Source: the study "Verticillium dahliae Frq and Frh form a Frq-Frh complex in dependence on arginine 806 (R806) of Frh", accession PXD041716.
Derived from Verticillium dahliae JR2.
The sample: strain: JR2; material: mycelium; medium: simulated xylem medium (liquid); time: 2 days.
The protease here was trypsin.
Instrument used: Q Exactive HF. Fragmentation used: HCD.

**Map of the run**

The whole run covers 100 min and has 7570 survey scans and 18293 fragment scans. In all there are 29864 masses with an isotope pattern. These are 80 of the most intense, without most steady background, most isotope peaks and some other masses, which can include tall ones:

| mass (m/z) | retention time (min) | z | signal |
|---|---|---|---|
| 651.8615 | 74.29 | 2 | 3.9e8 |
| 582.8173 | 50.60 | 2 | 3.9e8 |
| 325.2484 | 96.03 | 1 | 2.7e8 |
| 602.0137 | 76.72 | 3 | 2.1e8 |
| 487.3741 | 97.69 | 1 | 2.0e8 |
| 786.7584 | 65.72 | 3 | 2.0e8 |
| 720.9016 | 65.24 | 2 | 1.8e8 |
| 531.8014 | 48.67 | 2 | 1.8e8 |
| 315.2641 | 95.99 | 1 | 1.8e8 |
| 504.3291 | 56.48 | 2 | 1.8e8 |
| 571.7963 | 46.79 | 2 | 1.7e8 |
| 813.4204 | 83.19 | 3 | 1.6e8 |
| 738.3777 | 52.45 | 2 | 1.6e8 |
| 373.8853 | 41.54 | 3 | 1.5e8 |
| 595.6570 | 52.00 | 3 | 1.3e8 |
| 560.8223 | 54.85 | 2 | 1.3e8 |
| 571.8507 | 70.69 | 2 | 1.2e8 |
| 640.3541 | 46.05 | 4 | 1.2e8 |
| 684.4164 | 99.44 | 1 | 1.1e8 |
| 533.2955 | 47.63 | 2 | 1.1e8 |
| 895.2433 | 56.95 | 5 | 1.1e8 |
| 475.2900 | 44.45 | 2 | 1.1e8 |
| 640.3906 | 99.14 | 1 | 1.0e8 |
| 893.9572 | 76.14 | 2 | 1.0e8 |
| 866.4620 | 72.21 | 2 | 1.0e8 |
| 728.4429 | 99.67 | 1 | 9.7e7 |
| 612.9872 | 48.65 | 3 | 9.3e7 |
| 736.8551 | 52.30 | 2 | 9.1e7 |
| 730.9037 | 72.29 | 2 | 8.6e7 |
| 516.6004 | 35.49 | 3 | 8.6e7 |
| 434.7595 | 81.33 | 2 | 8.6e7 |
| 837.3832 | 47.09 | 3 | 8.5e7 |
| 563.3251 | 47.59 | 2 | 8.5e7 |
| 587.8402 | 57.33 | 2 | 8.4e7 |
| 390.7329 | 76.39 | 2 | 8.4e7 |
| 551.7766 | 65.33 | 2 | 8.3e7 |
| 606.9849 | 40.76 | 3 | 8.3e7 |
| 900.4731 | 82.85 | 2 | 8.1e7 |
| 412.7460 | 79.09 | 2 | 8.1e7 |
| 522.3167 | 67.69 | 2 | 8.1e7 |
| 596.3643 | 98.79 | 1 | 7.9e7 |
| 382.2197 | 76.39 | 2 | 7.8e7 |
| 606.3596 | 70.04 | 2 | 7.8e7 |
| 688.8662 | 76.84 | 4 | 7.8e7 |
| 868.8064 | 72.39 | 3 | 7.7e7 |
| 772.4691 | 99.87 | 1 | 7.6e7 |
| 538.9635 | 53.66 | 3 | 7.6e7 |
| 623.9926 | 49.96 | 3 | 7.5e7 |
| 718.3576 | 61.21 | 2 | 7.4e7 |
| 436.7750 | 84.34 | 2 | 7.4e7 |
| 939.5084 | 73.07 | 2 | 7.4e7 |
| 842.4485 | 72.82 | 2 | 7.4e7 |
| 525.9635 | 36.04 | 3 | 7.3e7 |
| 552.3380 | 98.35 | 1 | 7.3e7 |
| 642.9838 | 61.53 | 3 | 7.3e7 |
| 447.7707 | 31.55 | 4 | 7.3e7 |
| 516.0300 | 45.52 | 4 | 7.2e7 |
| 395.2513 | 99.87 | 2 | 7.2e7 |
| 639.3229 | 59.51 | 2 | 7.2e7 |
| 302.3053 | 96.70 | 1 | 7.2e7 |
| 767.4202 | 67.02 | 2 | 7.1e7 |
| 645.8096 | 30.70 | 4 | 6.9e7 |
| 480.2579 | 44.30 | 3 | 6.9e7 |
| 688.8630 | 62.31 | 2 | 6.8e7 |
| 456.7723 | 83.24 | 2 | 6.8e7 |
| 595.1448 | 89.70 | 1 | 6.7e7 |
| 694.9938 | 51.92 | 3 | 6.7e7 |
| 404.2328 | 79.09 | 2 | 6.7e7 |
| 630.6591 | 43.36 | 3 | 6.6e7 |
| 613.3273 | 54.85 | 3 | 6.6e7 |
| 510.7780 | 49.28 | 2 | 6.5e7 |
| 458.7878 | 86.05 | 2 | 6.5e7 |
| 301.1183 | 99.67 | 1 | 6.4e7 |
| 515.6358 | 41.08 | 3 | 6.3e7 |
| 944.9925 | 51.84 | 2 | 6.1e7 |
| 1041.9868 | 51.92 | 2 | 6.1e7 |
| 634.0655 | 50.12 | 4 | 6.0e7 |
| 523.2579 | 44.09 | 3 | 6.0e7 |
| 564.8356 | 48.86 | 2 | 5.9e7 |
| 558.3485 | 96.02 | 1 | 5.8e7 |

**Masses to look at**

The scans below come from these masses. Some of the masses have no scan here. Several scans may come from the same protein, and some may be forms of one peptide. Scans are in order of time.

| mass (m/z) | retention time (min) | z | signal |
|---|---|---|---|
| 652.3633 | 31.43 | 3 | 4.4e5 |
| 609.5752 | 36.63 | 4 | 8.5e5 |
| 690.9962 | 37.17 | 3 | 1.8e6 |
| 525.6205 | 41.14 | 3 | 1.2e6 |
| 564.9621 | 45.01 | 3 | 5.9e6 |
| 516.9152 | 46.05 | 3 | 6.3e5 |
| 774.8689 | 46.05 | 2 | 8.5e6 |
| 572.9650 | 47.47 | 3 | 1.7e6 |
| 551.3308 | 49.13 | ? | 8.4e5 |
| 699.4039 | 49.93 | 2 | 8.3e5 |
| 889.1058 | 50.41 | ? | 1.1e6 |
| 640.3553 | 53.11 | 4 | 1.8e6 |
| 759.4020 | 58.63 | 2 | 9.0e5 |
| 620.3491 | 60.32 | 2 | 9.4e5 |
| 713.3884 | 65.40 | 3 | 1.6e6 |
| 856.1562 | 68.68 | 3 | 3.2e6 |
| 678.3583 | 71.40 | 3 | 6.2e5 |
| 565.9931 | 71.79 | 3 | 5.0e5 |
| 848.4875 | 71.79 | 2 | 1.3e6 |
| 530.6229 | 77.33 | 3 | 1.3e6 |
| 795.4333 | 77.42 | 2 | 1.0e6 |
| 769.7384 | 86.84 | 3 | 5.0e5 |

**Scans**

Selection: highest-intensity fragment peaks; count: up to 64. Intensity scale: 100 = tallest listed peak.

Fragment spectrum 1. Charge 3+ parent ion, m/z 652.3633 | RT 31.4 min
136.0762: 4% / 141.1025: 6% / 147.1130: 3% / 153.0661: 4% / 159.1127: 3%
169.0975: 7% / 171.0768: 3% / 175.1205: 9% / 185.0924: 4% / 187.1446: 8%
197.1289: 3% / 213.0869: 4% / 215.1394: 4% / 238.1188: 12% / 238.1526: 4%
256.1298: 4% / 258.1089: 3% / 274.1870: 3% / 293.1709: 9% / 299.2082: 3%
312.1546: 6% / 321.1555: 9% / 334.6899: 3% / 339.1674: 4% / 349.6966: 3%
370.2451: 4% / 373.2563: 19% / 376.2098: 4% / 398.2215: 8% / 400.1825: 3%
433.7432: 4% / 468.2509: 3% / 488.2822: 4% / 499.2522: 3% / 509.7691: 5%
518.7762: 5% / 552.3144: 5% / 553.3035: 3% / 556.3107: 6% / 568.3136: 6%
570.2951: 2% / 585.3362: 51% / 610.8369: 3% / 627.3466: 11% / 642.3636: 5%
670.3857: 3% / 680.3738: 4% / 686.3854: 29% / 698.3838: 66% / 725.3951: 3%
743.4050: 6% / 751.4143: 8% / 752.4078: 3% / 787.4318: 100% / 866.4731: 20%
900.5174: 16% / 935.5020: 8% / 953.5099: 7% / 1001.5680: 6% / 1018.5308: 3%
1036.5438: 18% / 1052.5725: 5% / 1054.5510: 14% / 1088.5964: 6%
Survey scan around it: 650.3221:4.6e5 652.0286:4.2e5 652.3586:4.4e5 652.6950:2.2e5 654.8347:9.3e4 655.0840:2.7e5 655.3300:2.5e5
Assignments:
787.4318 y7
698.3838 b8
585.3362 y5
686.3854 y6
866.4731 b10
373.2563 y3
1036.5438 b12-H2O
900.5174 y8
1054.5510 b12
238.1188 internal PAS-H2O
627.3466 b7
175.1205 y1
293.1709 y5++
398.2215 b9++
935.5020 b11-H2O
187.1446 internal TI-CO
169.0975 internal AP
953.5099 b11
556.3107 b6
1001.5680 y9
1088.5964 y10
312.1546 internal PDV
568.3136 y5-NH3
141.1025 b3-H2O++
518.7762 b12-H2O++
256.1298 internal PAS
433.7432 b10++
213.0869 internal PD
185.0924 internal PD-CO
680.3738 b8-H2O
215.1394 internal TI
370.2451 b4
488.2822 y4
670.3857 a8
274.1870 y2
468.2509 b11-H2O++
349.6966 b8++
258.1089 internal AGE
299.2082 b3
334.6899 y6-H2O++
197.1289 internal TI-H2O
ID: KAVAGEAAPASTITTPDVVR as its M+1 isotope
Probability correct: 0.99
Other possibilities: none in contention

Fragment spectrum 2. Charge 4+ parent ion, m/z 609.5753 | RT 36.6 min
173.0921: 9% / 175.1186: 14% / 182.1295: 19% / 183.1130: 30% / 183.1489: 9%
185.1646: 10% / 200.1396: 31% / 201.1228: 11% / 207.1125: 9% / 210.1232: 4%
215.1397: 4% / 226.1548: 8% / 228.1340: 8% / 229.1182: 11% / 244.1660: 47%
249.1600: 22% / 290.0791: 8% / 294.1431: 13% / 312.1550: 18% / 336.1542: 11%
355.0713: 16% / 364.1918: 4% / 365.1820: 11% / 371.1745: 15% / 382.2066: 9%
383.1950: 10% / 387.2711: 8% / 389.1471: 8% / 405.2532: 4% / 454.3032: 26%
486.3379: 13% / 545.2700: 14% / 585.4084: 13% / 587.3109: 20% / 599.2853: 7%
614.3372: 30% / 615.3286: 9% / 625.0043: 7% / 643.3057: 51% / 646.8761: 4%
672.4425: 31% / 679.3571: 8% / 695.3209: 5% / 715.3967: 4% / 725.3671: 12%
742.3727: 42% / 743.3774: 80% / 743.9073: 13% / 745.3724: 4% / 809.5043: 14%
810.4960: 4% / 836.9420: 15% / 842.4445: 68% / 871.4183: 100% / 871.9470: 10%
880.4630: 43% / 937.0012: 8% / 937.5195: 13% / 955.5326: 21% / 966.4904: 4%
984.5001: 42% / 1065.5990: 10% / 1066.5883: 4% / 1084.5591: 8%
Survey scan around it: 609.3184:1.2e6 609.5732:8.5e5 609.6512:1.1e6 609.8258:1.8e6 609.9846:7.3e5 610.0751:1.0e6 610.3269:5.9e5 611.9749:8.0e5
Assignments:
880.4630 y16++
672.4425 y6
200.1396 a2
587.3109 y16+++
312.1550 b3-NH3
836.9420 y15++
545.2700 b5-H2O
809.5043 y7
175.1186 y1
486.3379 y4
743.9073 y13++
585.4084 y5
336.1542 internal TAY
1065.5990 y9
871.9470 y16-NH3++
383.1950 b4-NH3
382.2066 b4-H2O
387.2711 y3
228.1340 b2
937.0012 y17++
679.3571 y18+++
625.0043 y17+++
405.2532 y7++
715.3967 y12++
646.8761 y11++
210.1232 b2-H2O
ID: QVTAYISGEGHNIQQHSVVLVR
Probability correct: 0.99
Other possibilities: none in contention

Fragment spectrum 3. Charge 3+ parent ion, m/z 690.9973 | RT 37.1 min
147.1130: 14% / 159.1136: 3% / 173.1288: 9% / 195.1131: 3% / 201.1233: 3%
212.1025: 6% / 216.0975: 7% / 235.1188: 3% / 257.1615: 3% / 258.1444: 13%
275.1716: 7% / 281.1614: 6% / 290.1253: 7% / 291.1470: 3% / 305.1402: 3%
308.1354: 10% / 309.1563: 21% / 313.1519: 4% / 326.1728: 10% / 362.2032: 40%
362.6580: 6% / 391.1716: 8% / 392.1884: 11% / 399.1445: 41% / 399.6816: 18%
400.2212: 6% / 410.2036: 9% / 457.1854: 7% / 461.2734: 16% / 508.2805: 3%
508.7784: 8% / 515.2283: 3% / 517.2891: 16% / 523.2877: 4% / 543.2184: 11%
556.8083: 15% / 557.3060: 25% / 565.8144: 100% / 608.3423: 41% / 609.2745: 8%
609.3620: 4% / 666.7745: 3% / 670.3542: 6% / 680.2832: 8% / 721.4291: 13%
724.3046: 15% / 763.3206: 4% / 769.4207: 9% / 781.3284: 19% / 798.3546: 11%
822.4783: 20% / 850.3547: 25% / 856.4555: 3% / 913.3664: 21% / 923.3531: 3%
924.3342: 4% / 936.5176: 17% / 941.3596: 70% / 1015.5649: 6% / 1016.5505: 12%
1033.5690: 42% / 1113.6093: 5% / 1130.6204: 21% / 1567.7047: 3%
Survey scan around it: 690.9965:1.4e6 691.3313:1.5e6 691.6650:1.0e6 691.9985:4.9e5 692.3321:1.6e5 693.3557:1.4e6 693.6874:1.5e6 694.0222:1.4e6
Assignments:
565.8144 y10++
941.3596 b8
1033.5690 y9
399.1445 b3
608.3423 y5
362.2032 y3
557.3060 y10-NH3++
913.3664 a8
1130.6204 y10
309.1563 internal PPN
822.4783 y7
781.3284 b7
936.5176 y8
517.2891 y9++
461.2734 y4
556.8083 y10-H2O++
724.3046 b6
147.1130 y1
721.4291 y6
258.1444 y2-NH3
1016.5505 y9-NH3
326.1728 internal PLD
410.2036 internal PPNT
391.1716 b7++
609.2745 b5
508.7784 y9-NH3++
275.1716 y2
216.0975 internal NT
362.6580 b6++
212.1025 internal PN
1015.5649 y9-H2O
670.3542 internal PPNTIF
1113.6093 y10-NH3
313.1519 internal PNT
523.2877 internal PPNTI
763.3206 b7-H2O
305.1402 b5++
923.3531 b8-H2O
257.1615 y2-H2O
666.7745 b12-H2O++
195.1131 internal PP
235.1188 internal HP
508.2805 y9-H2O++
ID: TC[Carbamidomethyl]HPLDGC[Carbamidomethyl]PPNTIFVSQK
Probability correct: 0.99
Other possibilities: none in contention

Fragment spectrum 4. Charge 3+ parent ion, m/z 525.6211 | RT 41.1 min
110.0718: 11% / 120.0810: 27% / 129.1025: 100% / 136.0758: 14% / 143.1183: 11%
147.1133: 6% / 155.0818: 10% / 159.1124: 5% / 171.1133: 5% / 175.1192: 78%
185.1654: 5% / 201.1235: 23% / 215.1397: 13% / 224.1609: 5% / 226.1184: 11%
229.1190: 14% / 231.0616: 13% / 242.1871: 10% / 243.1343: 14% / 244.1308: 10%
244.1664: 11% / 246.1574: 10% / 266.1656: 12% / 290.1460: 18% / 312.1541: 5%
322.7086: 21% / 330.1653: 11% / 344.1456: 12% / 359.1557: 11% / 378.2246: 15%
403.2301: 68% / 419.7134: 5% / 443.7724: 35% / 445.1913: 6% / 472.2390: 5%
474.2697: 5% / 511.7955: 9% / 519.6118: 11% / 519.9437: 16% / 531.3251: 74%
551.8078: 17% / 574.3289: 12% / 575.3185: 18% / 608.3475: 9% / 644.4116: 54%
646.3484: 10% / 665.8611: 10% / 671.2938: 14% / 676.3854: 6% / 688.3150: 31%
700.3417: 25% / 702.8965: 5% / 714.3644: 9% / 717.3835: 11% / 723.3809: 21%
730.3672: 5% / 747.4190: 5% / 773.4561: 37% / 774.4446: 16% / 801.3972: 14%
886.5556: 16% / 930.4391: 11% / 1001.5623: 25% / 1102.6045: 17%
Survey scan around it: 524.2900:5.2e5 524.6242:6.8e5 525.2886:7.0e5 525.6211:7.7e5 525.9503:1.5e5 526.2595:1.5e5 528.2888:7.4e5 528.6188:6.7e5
Assignments:
175.1192 y1
531.3251 y4
403.2301 y3
644.4116 y5
773.4561 y6
443.7724 y7++
688.3150 b6
1001.5623 y8
201.1235 internal DL-CO
723.3809 y12++
322.7086 y5++
290.1460 y2
551.8078 y9++
1102.6045 y9
519.9437 parent-NH3+++ isotope
378.2246 y6-H2O++
229.1190 internal DL
801.3972 b7
671.2938 b6-NH3
243.1343 internal LE
215.1397 internal LT
231.0616 internal DD
266.1656 y4++
344.1456 internal DDL
930.4391 b8
359.1557 b3
330.1653 internal DLT
519.6118 parent-NH3+++
226.1184 b2-H2O
244.1308 b2
242.1871 internal IK
665.8611 y11++
608.3475 y10++
714.3644 y12-H2O++
445.1913 internal DDLT
472.2390 b4
312.1541 internal DLT-H2O
ID: KDDLTDLEIKLDR as its M+1 isotope
Probability correct: 0.99
Other possibilities: none in contention

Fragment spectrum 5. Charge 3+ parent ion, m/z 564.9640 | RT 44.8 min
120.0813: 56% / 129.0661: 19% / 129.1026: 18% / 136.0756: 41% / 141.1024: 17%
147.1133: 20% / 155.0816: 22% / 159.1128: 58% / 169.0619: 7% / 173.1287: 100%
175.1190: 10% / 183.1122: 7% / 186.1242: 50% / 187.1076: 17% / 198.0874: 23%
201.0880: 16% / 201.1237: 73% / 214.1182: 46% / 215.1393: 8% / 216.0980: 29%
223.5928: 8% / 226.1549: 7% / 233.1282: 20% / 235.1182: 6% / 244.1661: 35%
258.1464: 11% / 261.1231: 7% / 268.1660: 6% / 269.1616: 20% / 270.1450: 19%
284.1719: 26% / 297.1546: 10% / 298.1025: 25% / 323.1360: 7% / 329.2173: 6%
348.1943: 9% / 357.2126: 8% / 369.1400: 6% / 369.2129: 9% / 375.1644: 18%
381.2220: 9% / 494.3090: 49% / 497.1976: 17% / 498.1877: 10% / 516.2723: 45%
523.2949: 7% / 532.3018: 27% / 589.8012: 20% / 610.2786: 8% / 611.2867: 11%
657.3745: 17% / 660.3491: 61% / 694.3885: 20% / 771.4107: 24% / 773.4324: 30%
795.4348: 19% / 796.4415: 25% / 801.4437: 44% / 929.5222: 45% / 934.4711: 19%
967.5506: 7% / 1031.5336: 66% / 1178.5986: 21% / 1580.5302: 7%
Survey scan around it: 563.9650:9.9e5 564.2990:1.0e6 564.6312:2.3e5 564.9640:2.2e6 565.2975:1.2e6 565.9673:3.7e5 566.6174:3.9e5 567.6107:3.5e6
Assignments:
1031.5336 y8
120.0813 F immonium
494.3090 y4
516.2723 y8++
136.0756 Y immonium
216.0980 b3
284.1719 y2
771.4107 y6
198.0874 b3-H2O
1178.5986 y9
589.8012 y9++
147.1133 y1
129.0661 b2
934.4711 y7
375.1644 internal PYN
129.1026 y1-H2O
657.3745 y5
258.1464 internal ASV
297.1546 b4-H2O
348.1943 internal TVF
ID: GASVTVFPYNYPIHK
Probability correct: 0.99
Other possibilities: none in contention

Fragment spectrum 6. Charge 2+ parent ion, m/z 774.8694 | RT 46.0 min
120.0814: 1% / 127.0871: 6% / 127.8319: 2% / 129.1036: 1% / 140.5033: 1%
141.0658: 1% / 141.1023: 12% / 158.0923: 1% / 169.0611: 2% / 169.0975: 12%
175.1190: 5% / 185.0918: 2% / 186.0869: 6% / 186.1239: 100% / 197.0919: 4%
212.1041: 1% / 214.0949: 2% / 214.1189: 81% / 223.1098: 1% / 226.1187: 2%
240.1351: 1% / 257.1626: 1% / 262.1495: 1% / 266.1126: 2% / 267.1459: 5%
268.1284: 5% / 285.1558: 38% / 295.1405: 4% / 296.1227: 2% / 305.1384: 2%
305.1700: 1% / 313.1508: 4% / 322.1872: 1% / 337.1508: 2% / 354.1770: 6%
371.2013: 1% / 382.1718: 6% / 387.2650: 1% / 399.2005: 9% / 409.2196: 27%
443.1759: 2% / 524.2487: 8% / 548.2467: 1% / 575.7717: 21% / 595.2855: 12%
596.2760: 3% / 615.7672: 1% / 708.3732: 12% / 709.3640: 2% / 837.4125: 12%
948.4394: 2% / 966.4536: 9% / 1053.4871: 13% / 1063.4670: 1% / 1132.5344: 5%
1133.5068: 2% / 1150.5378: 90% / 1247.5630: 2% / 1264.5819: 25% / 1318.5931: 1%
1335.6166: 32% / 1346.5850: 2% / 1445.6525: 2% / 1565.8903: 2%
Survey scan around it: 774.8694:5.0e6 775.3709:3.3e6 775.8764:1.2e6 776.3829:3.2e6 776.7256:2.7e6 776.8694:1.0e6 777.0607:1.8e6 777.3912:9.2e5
Assignments:
186.1239 a2
1150.5378 y10
214.1189 b2
285.1558 b3
1335.6166 y12
409.2196 y3
1264.5819 y11
575.7717 y10++
1053.4871 y9
708.3732 y6
595.2855 y5
837.4125 y7
966.4536 y8
399.2005 b4
524.2487 y4
186.0869 internal AN
382.1718 b4-NH3
268.1284 b3-NH3
175.1190 y1
267.1459 b3-H2O
1132.5344 y10-H2O
197.0919 b2-NH3
1247.5630 y11-NH3
443.1759 internal PSEE
185.0918 internal PS
948.4394 y8-H2O
1133.5068 y10-NH3
371.2013 a4
212.1041 internal NP
1318.5931 y12-NH3
257.1626 a3
158.0923 y1-NH3
322.1872 y2
120.0814 F immonium
ID: NVANPSEELADSFR
Probability correct: 0.99
Other possibilities: none in contention

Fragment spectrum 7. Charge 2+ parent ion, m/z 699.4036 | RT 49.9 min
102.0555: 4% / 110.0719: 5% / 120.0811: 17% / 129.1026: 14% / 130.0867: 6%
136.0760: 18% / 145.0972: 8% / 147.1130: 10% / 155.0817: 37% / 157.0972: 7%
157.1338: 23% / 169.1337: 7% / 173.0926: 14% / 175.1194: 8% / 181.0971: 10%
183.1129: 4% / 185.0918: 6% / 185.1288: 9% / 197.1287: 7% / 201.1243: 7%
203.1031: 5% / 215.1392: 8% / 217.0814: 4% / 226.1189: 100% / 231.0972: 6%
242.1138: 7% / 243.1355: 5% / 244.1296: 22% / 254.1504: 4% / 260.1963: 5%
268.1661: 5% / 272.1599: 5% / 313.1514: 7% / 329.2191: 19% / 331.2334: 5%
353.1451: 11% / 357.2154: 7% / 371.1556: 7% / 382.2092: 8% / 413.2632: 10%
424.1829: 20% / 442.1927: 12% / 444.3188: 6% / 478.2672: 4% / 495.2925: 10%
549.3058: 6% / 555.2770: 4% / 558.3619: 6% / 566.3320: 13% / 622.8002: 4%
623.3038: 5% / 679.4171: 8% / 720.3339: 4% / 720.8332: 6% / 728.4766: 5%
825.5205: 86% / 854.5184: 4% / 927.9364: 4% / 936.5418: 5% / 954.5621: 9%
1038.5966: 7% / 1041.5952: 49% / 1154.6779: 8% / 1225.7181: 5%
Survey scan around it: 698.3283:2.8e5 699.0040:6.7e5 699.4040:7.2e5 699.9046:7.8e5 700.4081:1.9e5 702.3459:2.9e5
Assignments:
226.1189 b3-H2O
825.5205 y8
1041.5952 y10
155.0817 b2-H2O
157.1338 internal AI-CO
244.1296 b3
329.2191 a4
129.1026 y1-H2O
173.0926 b2
566.3320 internal PGLNLA
413.2632 y8++
495.2925 internal PGLNL
147.1130 y1
954.5621 y9
185.1288 internal AI
382.2092 internal PGLN
145.0972 a2
1154.6779 y11
201.1243 internal IS
357.2154 b4
371.1556 internal SEPG
130.0867 y1-NH3
558.3619 y5
444.3188 y4
331.2334 y3
268.1661 internal PGL
272.1599 internal AIS
260.1963 y2
1225.7181 y12
217.0814 internal SE
183.1129 internal IS-H2O
555.2770 b6-H2O
254.1504 internal AIS-H2O
102.0555 E immonium
ID: ATAISEPGLNLAIK
Probability correct: 0.99
Other possibilities: none in contention

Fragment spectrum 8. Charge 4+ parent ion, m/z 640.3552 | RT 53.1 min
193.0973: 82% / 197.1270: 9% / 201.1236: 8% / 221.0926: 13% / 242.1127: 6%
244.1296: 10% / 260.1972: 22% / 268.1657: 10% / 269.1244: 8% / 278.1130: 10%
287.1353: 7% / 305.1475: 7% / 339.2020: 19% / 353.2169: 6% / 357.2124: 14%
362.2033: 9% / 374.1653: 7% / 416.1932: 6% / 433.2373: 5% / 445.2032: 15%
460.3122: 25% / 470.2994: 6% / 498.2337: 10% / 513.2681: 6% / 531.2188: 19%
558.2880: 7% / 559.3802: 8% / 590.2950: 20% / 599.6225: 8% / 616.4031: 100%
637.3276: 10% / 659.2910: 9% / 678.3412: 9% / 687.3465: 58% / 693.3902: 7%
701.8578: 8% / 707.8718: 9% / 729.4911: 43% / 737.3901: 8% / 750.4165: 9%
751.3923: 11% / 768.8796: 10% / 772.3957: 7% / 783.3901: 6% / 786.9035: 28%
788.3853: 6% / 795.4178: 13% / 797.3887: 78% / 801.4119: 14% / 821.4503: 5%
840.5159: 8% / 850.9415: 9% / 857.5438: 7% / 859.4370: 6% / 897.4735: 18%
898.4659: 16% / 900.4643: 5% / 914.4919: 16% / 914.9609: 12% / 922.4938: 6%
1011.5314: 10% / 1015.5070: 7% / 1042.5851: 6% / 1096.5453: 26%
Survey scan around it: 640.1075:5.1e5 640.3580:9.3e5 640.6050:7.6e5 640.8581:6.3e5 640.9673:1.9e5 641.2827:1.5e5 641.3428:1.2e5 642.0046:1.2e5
Assignments:
616.4031 y6
729.4911 y7
786.9035 b15++
460.3122 y4
260.1972 y2
531.2188 internal PGNFD
897.4735 b9-NH3
914.4919 b9
445.2032 b5
357.2124 internal LKD
801.4119 b8
914.9609 b17++
244.1296 internal GVS
559.3802 y5
269.1244 internal PGN
840.5159 y8-NH3
374.1653 b4
857.5438 y8
558.2880 b6
287.1353 internal TNA
242.1127 b3-H2O
1042.5851 b10
470.2994 internal LKDL
416.1932 internal PGNF
ID: ASTNALKDLKPGNFDQQLGVSIIK as its M+1 isotope
Probability correct: 0.99
Other possibilities: none in contention

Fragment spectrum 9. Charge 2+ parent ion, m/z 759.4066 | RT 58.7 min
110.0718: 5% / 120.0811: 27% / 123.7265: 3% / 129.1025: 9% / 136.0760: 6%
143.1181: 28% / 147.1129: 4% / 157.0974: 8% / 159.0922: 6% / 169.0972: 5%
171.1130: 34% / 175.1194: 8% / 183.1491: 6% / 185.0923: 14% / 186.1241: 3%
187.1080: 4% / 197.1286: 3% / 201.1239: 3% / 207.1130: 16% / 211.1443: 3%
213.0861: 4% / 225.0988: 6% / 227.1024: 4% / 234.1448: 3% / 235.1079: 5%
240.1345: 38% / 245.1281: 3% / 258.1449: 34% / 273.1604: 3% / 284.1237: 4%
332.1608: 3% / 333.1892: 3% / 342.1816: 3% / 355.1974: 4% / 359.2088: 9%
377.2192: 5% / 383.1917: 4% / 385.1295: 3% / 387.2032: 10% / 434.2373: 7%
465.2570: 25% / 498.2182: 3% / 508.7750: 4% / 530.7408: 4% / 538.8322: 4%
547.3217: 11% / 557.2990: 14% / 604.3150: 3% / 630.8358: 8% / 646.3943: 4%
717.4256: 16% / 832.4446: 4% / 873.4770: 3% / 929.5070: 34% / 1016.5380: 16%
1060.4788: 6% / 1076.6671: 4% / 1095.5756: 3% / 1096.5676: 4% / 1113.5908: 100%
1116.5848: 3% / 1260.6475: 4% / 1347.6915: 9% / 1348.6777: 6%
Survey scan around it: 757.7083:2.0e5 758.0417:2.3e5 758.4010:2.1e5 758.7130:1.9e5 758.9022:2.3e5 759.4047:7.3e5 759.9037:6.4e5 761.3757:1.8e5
Assignments:
1113.5908 y11
240.1345 b3-H2O
258.1449 b3
929.5070 y9
171.1130 b2
143.1181 a2
120.0811 F immonium
465.2570 y9++
717.4256 y7
207.1130 internal SF-CO
1016.5380 y10
557.2990 y11++
185.0923 internal PS
547.3217 y5
387.2032 b4-H2O
1347.6915 y13
157.0974 internal PS-CO
630.8358 y12++
175.1194 y1
434.2373 y4
169.0972 internal VS-H2O
235.1079 internal SF
508.7750 y10++
213.0861 internal PD
646.3943 y6
187.1080 internal VS
1096.5676 y11-NH3
284.1237 internal PDA
383.1917 internal PDAV
332.1608 internal SFP
1095.5756 y11-H2O
333.1892 y3
245.1281 y2-NH3
ID: AVSFPSPDAVLTASR
Probability correct: 0.99
Other possibilities: none in contention

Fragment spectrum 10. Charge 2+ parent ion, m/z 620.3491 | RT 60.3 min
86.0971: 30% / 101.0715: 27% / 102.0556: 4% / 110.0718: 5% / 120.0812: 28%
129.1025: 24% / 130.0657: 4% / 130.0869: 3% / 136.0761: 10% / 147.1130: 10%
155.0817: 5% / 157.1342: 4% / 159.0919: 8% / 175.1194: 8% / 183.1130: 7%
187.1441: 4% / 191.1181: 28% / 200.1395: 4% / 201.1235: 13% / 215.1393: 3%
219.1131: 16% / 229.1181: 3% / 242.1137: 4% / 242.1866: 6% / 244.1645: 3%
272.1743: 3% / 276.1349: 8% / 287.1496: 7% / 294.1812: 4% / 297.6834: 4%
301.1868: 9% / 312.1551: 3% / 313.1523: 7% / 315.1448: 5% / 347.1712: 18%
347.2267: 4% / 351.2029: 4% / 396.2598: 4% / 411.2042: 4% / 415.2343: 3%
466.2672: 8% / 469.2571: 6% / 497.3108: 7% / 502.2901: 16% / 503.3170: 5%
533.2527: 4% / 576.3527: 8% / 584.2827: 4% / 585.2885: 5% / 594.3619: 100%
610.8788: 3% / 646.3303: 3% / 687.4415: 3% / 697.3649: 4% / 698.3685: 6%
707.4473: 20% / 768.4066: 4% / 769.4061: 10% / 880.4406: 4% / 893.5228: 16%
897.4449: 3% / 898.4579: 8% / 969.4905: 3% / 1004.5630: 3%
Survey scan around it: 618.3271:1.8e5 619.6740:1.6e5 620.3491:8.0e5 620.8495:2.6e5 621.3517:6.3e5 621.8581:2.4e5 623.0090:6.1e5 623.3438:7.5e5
Assignments:
594.3619 y6
86.0971 L/I immonium
120.0812 F immonium
191.1181 a2
101.0715 Q immonium
129.1025 y1-H2O
707.4473 y7
347.1712 b3
893.5228 y8
219.1131 b2
147.1130 y1
301.1868 y3
159.0919 W immonium
276.1349 internal FQ
497.3108 y5
287.1496 internal QW-CO
315.1448 internal QW
155.0817 internal GP
533.2527 b4
294.1812 internal PPV
297.6834 y6++
351.2029 internal PPVG
130.0869 y1-NH3
646.3303 b5
244.1645 y2
1004.5630 y9-NH3
ID: AFQWLPPVGPK
Probability correct: 0.99
Other possibilities: none in contention

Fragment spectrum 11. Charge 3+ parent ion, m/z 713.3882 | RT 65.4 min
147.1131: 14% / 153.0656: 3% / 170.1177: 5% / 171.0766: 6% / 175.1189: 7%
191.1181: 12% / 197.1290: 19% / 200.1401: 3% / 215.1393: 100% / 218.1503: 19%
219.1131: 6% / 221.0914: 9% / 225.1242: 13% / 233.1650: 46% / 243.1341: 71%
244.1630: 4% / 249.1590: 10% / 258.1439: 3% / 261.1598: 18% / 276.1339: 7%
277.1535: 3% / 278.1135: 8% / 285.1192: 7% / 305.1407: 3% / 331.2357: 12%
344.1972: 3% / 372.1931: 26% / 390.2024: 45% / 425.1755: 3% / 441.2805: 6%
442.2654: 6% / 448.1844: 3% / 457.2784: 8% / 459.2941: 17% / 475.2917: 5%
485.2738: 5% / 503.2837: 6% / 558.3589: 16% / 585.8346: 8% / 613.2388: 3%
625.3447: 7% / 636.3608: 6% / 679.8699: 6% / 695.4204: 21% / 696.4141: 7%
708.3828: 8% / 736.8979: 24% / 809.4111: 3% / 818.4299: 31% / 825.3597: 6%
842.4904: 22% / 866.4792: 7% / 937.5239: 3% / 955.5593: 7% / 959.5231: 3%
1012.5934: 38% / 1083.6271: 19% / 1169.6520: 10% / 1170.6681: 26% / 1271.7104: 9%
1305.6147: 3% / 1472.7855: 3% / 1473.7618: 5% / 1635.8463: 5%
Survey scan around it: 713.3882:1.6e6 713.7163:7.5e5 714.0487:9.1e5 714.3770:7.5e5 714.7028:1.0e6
Assignments:
215.1393 a2
243.1341 b2
233.1650 internal IF-CO
390.2024 b3
1012.5934 y9
818.4299 y16++
372.1931 b3-H2O
1170.6681 y11
736.8979 y15++
842.4904 y7
695.4204 y6
218.1503 y2
1083.6271 y10
261.1598 internal IF
459.2941 y4
558.3589 y5
147.1131 y1
225.1242 b2-H2O
331.2357 y3
249.1590 internal IY-CO
221.0914 internal YG
1271.7104 y12
708.3828 y14++
278.1135 internal YGG
585.8346 y11++
636.3608 y12++
503.2837 b4
679.8699 y13++
442.2654 y4-NH3
441.2805 y4-H2O
485.2738 b4-H2O
475.2917 a4
1635.8463 y16
1472.7855 y15
277.1535 internal IY
200.1401 y2-H2O
ID: EIFIYGGSTSAGLFHVQLAK
Probability correct: 0.90
Other possibilities: none in contention

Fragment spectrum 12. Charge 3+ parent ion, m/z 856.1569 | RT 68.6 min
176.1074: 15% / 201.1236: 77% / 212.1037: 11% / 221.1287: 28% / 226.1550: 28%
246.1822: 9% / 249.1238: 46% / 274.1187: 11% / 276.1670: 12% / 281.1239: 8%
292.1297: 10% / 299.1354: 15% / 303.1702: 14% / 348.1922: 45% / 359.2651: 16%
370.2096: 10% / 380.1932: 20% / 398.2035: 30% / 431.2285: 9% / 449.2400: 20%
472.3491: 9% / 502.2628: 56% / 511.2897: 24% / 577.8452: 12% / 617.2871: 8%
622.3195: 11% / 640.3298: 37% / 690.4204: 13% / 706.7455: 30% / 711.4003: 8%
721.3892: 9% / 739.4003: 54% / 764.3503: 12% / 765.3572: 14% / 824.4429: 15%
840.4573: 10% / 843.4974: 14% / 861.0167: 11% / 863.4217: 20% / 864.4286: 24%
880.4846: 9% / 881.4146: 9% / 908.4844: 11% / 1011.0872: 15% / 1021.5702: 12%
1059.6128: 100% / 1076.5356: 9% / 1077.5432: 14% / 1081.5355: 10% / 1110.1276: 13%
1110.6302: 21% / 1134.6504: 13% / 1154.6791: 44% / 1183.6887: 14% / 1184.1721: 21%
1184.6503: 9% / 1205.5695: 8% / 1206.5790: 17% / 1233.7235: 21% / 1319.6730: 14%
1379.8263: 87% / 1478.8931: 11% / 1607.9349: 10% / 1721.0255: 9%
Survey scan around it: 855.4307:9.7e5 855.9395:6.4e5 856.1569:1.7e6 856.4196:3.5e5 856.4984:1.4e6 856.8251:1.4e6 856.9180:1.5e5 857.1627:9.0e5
Assignments:
1059.6128 y21++
1379.8263 y13
201.1236 b2
249.1238 internal FT
348.1922 b3
1154.6791 y11
398.2035 internal PGGSV
221.1287 internal FT-CO
226.1550 internal PK
511.2897 internal PGGSVI
1110.6302 y22++ isotope
449.2400 b4
359.2651 y3
299.1354 internal PGGS
1011.0872 y20++
843.4974 y8
1110.1276 y22++
690.4204 y13++
577.8452 y11++
212.1037 internal PGG
861.0167 y16++
1478.8931 y14
1607.9349 y15
1721.0255 y16
246.1822 y2
431.2285 b4-H2O
472.3491 y4
ID: SIFTPGGSVIEVPKPTIGANEILVK
Probability correct: 0.99
Other possibilities: none in contention

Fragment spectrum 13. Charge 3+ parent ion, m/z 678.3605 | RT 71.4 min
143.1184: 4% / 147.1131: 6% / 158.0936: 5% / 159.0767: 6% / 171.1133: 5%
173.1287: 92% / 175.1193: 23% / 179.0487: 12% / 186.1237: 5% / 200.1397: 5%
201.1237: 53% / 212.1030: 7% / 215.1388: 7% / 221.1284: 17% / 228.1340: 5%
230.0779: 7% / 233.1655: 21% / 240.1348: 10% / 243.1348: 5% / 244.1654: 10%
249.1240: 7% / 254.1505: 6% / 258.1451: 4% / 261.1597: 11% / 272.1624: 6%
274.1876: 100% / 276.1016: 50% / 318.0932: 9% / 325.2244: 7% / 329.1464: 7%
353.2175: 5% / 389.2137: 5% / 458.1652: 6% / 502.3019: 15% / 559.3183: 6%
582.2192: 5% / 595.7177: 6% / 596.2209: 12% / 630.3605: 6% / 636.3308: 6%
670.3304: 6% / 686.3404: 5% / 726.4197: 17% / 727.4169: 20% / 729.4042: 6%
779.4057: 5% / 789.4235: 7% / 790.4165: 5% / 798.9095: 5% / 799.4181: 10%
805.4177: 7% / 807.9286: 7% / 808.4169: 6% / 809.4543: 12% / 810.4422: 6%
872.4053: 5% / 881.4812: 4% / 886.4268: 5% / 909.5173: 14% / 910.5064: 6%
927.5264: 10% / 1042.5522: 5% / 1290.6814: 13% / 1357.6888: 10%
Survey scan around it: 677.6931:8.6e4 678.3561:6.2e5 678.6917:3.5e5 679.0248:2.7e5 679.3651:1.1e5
Assignments:
274.1876 y2
175.1193 y1
240.1348 b3-H2O
799.4181 b16-H2O++ isotope
805.4177 y16-H2O++
798.9095 b16-H2O++
171.1133 b2
158.0936 y1-NH3
258.1451 b3
143.1184 a2
ID: AVSFPSPDAVLTASRDGSVR as its M+1 isotope
Probability correct: 0.65
Other possibilities: none in contention

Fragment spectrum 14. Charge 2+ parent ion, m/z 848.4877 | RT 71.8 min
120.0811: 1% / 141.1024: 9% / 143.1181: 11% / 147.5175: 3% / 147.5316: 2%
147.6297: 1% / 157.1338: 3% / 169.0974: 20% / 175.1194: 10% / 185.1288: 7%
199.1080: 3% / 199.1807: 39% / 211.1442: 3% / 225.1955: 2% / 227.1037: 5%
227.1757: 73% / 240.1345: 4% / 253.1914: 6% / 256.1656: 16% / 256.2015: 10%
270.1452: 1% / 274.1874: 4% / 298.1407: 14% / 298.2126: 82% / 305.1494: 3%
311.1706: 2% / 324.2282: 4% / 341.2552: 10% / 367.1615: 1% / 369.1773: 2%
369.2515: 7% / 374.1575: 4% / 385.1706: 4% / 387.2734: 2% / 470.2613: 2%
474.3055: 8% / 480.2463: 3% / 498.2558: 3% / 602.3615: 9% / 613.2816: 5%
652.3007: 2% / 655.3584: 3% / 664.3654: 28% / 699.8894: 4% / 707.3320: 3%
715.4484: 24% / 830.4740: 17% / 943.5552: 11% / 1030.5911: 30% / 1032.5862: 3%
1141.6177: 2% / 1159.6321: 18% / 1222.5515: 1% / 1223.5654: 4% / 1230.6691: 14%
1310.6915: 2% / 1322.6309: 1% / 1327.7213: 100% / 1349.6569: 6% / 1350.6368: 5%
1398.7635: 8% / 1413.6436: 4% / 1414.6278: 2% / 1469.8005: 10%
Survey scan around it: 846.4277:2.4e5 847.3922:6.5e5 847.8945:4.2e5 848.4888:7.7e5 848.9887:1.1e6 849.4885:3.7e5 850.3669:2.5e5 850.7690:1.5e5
Assignments:
1327.7213 y12
298.2126 b3
227.1757 b2
199.1807 a2
1030.5911 y9
664.3654 y12++
715.4484 y6
169.0974 internal AP
1159.6321 y10
830.4740 y7
256.1656 internal LAA
298.1407 internal PAE
1230.6691 y11
943.5552 y8
1469.8005 y14
175.1194 y1
341.2552 a4
141.1024 internal AP-CO
602.3615 y5
1398.7635 y13
474.3055 y4
369.2515 b4
185.1288 internal LA
613.2816 internal PAESLD
240.1345 internal AAP
699.8894 y13++
385.1706 internal PAES
274.1874 y2
655.3584 y12-H2O++
157.1338 internal LA-CO
498.2558 internal PAESL
387.2734 y3
369.1773 internal APAE
1310.6915 y12-NH3
470.2613 internal LDLQ
1141.6177 y10-H2O
311.1706 internal AAPA
ID: LLAAPAESLDLQSLVR
Probability correct: 0.99
Other possibilities: none in contention

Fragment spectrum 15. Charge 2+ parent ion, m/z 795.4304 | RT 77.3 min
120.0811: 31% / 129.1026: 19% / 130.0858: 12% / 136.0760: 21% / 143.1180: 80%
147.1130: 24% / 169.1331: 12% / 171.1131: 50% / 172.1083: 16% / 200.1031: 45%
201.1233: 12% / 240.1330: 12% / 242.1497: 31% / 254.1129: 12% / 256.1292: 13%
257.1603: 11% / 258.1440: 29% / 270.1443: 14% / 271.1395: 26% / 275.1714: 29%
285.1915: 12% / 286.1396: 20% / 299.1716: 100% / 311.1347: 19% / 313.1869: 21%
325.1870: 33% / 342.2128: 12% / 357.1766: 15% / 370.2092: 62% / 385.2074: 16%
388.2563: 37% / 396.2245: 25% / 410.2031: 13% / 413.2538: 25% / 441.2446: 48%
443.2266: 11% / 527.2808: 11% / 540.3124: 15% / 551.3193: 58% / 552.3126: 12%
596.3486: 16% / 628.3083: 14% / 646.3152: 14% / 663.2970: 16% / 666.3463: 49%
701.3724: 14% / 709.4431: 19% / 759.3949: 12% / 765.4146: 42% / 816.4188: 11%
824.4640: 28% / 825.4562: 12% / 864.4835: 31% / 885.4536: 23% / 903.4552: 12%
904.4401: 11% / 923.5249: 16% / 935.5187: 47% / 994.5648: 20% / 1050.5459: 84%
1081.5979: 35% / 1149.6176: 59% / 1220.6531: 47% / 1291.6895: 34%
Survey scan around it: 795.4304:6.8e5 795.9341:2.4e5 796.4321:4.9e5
Assignments:
299.1716 b3
1050.5459 y9
143.1180 a2
370.2092 b4
1149.6176 y10
551.3193 y4
171.1131 b2
666.3463 y5
441.2446 b5
935.5187 y8
1220.6531 y11
200.1031 internal QA
765.4146 y6
388.2563 y3
1291.6895 y12
242.1497 internal IQ
864.4835 y7
258.1440 y2-NH3
275.1714 y2
271.1395 internal QAA
413.2538 a5
147.1130 y1
136.0760 Y immonium
313.1869 internal IQA
286.1396 internal AVD
129.1026 y1-H2O
385.2074 internal VDAV
172.1083 internal QA-CO
540.3124 b6
357.1766 internal AAVD
701.3724 y13-H2O++
342.2128 a4
130.0858 y1-NH3
257.1603 y2-H2O
ID: GIQAAVDAVVDYLQK
Probability correct: 0.99
Other possibilities: none in contention

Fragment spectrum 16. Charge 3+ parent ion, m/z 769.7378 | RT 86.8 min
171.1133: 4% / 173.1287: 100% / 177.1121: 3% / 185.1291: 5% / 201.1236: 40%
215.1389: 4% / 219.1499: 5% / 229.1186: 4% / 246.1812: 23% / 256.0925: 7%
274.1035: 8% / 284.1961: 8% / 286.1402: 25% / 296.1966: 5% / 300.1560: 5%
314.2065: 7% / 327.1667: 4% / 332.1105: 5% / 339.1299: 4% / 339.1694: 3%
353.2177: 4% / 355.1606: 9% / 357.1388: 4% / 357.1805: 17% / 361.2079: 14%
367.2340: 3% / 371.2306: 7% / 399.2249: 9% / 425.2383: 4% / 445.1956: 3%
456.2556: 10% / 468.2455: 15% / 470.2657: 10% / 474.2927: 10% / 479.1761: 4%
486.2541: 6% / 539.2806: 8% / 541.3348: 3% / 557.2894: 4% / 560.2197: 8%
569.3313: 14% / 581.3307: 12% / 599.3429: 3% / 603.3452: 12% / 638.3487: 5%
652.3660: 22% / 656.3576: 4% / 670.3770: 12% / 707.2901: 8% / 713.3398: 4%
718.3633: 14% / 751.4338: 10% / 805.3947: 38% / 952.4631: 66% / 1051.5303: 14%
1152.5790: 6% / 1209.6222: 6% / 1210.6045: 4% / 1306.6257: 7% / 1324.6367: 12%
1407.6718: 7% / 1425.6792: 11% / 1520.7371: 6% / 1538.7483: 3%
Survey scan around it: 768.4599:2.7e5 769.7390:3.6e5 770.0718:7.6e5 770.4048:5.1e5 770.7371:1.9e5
Assignments:
173.1287 a2
952.4631 y8
201.1236 b2
805.3947 y7
286.1402 internal LGD
246.1812 y2
652.3660 b7-H2O
468.2455 b5-H2O
718.3633 y6
361.2079 y3
1051.5303 y9
581.3307 b6-H2O
670.3770 b7
1324.6367 y12
1425.6792 y13
474.2927 y4
751.4338 b8-H2O
399.2249 internal ILGD
274.1035 internal TN[Deamidated]G
284.1961 internal ILG
314.2065 b3
256.0925 internal TN[Deamidated]G-H2O
1306.6257 y12-H2O
1407.6718 y13-H2O
371.2306 b4
1152.5790 y10
486.2541 b5
1520.7371 y14-H2O
185.1291 internal LA
332.1105 internal SDE
300.1560 internal DLA
296.1966 b3-H2O
229.1186 internal DL
215.1389 internal LT
171.1133 internal LG
353.2177 b4-H2O
479.1761 internal FSDE
713.3398 y13++
445.1956 internal SDEL
1538.7483 y14
599.3429 b6
ID: SILGDLAVLTN[Deamidated]GTVFSDELDVK
Probability correct: 0.95
Other possibilities: none in contention

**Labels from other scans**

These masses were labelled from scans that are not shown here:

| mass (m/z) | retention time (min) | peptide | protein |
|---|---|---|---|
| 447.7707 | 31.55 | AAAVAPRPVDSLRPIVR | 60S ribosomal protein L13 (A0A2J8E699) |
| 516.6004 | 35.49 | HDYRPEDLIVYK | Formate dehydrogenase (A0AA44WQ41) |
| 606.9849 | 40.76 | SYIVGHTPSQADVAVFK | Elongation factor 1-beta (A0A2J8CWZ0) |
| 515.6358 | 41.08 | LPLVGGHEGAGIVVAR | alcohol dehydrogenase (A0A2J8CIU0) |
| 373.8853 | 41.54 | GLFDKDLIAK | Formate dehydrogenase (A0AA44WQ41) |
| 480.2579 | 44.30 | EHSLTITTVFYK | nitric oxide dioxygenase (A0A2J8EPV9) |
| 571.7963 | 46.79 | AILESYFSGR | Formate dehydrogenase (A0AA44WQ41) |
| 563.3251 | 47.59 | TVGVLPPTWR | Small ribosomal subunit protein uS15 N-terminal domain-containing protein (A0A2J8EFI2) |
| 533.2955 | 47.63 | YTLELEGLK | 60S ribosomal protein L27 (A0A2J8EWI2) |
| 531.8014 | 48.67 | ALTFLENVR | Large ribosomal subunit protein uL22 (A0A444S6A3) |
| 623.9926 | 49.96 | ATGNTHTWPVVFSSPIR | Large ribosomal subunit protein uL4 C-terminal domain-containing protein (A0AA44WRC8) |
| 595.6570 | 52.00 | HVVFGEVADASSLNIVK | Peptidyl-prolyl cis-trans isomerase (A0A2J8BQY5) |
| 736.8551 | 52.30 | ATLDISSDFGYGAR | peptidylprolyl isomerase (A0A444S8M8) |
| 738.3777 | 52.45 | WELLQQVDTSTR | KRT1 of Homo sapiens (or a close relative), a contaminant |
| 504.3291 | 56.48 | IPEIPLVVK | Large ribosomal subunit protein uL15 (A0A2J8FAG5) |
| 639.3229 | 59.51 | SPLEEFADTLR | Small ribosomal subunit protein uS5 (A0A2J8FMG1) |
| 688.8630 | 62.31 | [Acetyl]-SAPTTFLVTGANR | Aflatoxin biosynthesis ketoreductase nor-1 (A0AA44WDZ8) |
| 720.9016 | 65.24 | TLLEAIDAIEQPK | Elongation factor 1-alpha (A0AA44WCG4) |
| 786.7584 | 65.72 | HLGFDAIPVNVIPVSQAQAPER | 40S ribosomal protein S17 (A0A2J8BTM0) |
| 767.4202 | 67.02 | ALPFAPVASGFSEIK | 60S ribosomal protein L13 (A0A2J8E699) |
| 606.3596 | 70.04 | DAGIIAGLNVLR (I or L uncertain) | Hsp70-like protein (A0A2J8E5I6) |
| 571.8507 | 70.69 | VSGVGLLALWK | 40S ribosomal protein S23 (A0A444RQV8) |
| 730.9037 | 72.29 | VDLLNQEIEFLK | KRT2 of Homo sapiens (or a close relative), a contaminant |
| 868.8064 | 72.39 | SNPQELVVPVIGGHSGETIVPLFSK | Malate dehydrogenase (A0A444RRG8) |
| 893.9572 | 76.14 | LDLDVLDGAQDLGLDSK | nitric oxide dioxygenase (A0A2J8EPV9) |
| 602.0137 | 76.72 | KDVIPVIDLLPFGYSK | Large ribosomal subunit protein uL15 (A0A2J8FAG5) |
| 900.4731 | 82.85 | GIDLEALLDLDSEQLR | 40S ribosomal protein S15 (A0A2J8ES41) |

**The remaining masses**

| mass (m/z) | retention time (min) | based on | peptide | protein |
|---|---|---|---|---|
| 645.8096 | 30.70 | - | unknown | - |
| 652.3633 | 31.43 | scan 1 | KAVAGEAAPASTITTPDVVR as its M+1 isotope | Ubiquitin homeostasis protein lub1 (A0AA44WLF9) |
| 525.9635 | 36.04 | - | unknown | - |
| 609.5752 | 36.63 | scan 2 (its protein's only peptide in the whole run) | QVTAYISGEGHNIQQHSVVLVR | Uncharacterized protein (A0A366PUK4) (rests on one peptide) |
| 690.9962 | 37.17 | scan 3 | TC[Carbamidomethyl]HPLDGC[Carbamidomethyl]PPNTIFVSQK | pectinesterase (A0AA45AN18) |
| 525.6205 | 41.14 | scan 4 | KDDLTDLEIKLDR as its M+1 isotope | Dipeptidyl peptidase 3 (A0AA44WMJ2) |
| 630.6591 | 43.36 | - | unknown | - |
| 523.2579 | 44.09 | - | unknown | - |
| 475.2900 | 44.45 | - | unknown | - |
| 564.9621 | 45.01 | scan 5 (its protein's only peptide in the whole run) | GASVTVFPYNYPIHK | Carbamoyl phosphate synthase arginine-specific small chain (A0A2J8E4B6) (rests on one peptide) |
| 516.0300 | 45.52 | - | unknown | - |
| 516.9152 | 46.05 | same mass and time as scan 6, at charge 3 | NVANPSEELADSFR | Glycolipid transfer protein domain-containing protein (A0A2J8CS32) |
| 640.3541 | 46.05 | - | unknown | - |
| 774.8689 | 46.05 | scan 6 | NVANPSEELADSFR | Glycolipid transfer protein domain-containing protein (A0A2J8CS32) |
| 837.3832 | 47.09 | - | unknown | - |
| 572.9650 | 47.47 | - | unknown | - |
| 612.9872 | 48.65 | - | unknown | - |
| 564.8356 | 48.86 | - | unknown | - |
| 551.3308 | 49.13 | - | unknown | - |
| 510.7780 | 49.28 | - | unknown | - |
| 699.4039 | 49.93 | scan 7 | ATAISEPGLNLAIK | Ubiquitin homeostasis protein lub1 (A0AA44WLF9) |
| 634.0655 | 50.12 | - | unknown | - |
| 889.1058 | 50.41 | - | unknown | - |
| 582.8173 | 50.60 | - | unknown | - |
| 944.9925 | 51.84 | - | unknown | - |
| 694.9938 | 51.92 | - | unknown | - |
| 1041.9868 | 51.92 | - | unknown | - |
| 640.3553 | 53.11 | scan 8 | ASTNALKDLKPGNFDQQLGVSIIK as its M+1 isotope | Heat shock protein 60 (A0AA44WSX1) |
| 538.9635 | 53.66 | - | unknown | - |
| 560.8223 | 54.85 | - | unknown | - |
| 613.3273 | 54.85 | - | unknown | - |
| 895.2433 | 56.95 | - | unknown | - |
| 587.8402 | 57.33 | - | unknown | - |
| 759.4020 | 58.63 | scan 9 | AVSFPSPDAVLTASR | Ubiquitin homeostasis protein lub1 (A0AA44WLF9) |
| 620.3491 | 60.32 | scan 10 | AFQWLPPVGPK | Enoyl reductase (ER) domain-containing protein (A0A2J8E3R8) |
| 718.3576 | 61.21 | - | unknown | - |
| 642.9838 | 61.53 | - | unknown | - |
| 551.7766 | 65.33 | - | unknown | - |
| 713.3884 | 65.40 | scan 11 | EIFIYGGSTSAGLFHVQLAK | Enoyl reductase (ER) domain-containing protein (A0A2J8E3R8) |
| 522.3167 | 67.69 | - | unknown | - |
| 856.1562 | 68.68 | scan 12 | SIFTPGGSVIEVPKPTIGANEILVK | Enoyl reductase (ER) domain-containing protein (A0A2J8E3R8) |
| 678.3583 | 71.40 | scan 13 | AVSFPSPDAVLTASRDGSVR as its M+1 isotope (uncertain) | Ubiquitin homeostasis protein lub1 (A0AA44WLF9), if the peptide is right |
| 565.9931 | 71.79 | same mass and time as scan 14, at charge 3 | LLAAPAESLDLQSLVR | Glycolipid transfer protein domain-containing protein (A0A2J8CS32) |
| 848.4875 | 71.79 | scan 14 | LLAAPAESLDLQSLVR | Glycolipid transfer protein domain-containing protein (A0A2J8CS32) |
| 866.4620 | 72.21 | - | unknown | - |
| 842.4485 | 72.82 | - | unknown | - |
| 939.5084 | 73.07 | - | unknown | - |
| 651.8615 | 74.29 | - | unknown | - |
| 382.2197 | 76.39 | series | likely a PEG-type polymer or detergent, one of a series with steps of C2H4O | - |
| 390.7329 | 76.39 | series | likely a PEG-type polymer or detergent, one of a series with steps of C2H4O | - |
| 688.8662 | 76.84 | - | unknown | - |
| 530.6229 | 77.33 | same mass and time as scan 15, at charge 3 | GIQAAVDAVVDYLQK | Heat shock protein 60 (A0AA44WSX1) |
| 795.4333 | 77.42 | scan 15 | GIQAAVDAVVDYLQK | Heat shock protein 60 (A0AA44WSX1) |
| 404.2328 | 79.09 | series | likely a PEG-type polymer or detergent, one of a series with steps of C2H4O | - |
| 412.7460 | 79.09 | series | likely a PEG-type polymer or detergent, one of a series with steps of C2H4O | - |
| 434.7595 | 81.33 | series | likely a PEG-type polymer or detergent, one of a series with steps of C2H4O | - |
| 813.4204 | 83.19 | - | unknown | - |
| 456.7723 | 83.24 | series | likely a PEG-type polymer or detergent, one of a series with steps of C2H4O | - |
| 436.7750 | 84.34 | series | likely a PEG-type polymer or detergent, one of a series with steps of C2H4O | - |
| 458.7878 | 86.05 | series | likely a PEG-type polymer or detergent, one of a series with steps of C2H4O | - |
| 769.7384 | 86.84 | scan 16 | SILGDLAVLTN[Deamidated]GTVFSDELDVK | Heat shock protein 60 (A0AA44WSX1) |
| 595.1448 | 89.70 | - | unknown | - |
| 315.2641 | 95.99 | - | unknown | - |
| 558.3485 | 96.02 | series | likely a PEG-type polymer or detergent, one of a series with steps of C2H4O | - |
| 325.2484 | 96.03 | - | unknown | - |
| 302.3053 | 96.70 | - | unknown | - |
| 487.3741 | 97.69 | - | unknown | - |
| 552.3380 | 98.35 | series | likely a PEG-type polymer or detergent, one of a series with steps of C2H4O | - |
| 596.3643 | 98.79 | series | likely a PEG-type polymer or detergent, one of a series with steps of C2H4O | - |
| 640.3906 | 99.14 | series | likely a PEG-type polymer or detergent, one of a series with steps of C2H4O | - |
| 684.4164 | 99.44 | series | likely a PEG-type polymer or detergent, one of a series with steps of C2H4O | - |
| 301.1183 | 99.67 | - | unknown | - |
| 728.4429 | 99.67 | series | likely a PEG-type polymer or detergent, one of a series with steps of C2H4O | - |
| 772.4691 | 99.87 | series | likely a PEG-type polymer or detergent, one of a series with steps of C2H4O | - |
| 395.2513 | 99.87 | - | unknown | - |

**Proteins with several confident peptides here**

- Scans 1, 7 and 9: 3 peptides of Ubiquitin homeostasis protein lub1 (BJF96_g3675, A0AA44WLF9). These scans cover residues 19-33, 181-200 and 551-564 of its 771 residues. Scan 13 may belong here too.
- Scans 6 and 14: 2 peptides of Glycolipid transfer protein domain-containing protein (BJF96_g5404, A0A2J8CS32). These scans cover residues 75-90 and 121-134 of its 206 residues.
- Scans 8, 15 and 16: 3 peptides of Heat shock protein 60 (BJF96_g241, A0AA44WSX1). These scans cover residues 150-164, 318-339 and 454-477 of its 586 residues.
- Scans 10, 11 and 12: 3 peptides of Enoyl reductase (ER) domain-containing protein (BJF96_g7639, A0A2J8E3R8). These scans cover residues 22-46, 167-186 and 286-296 of its 357 residues.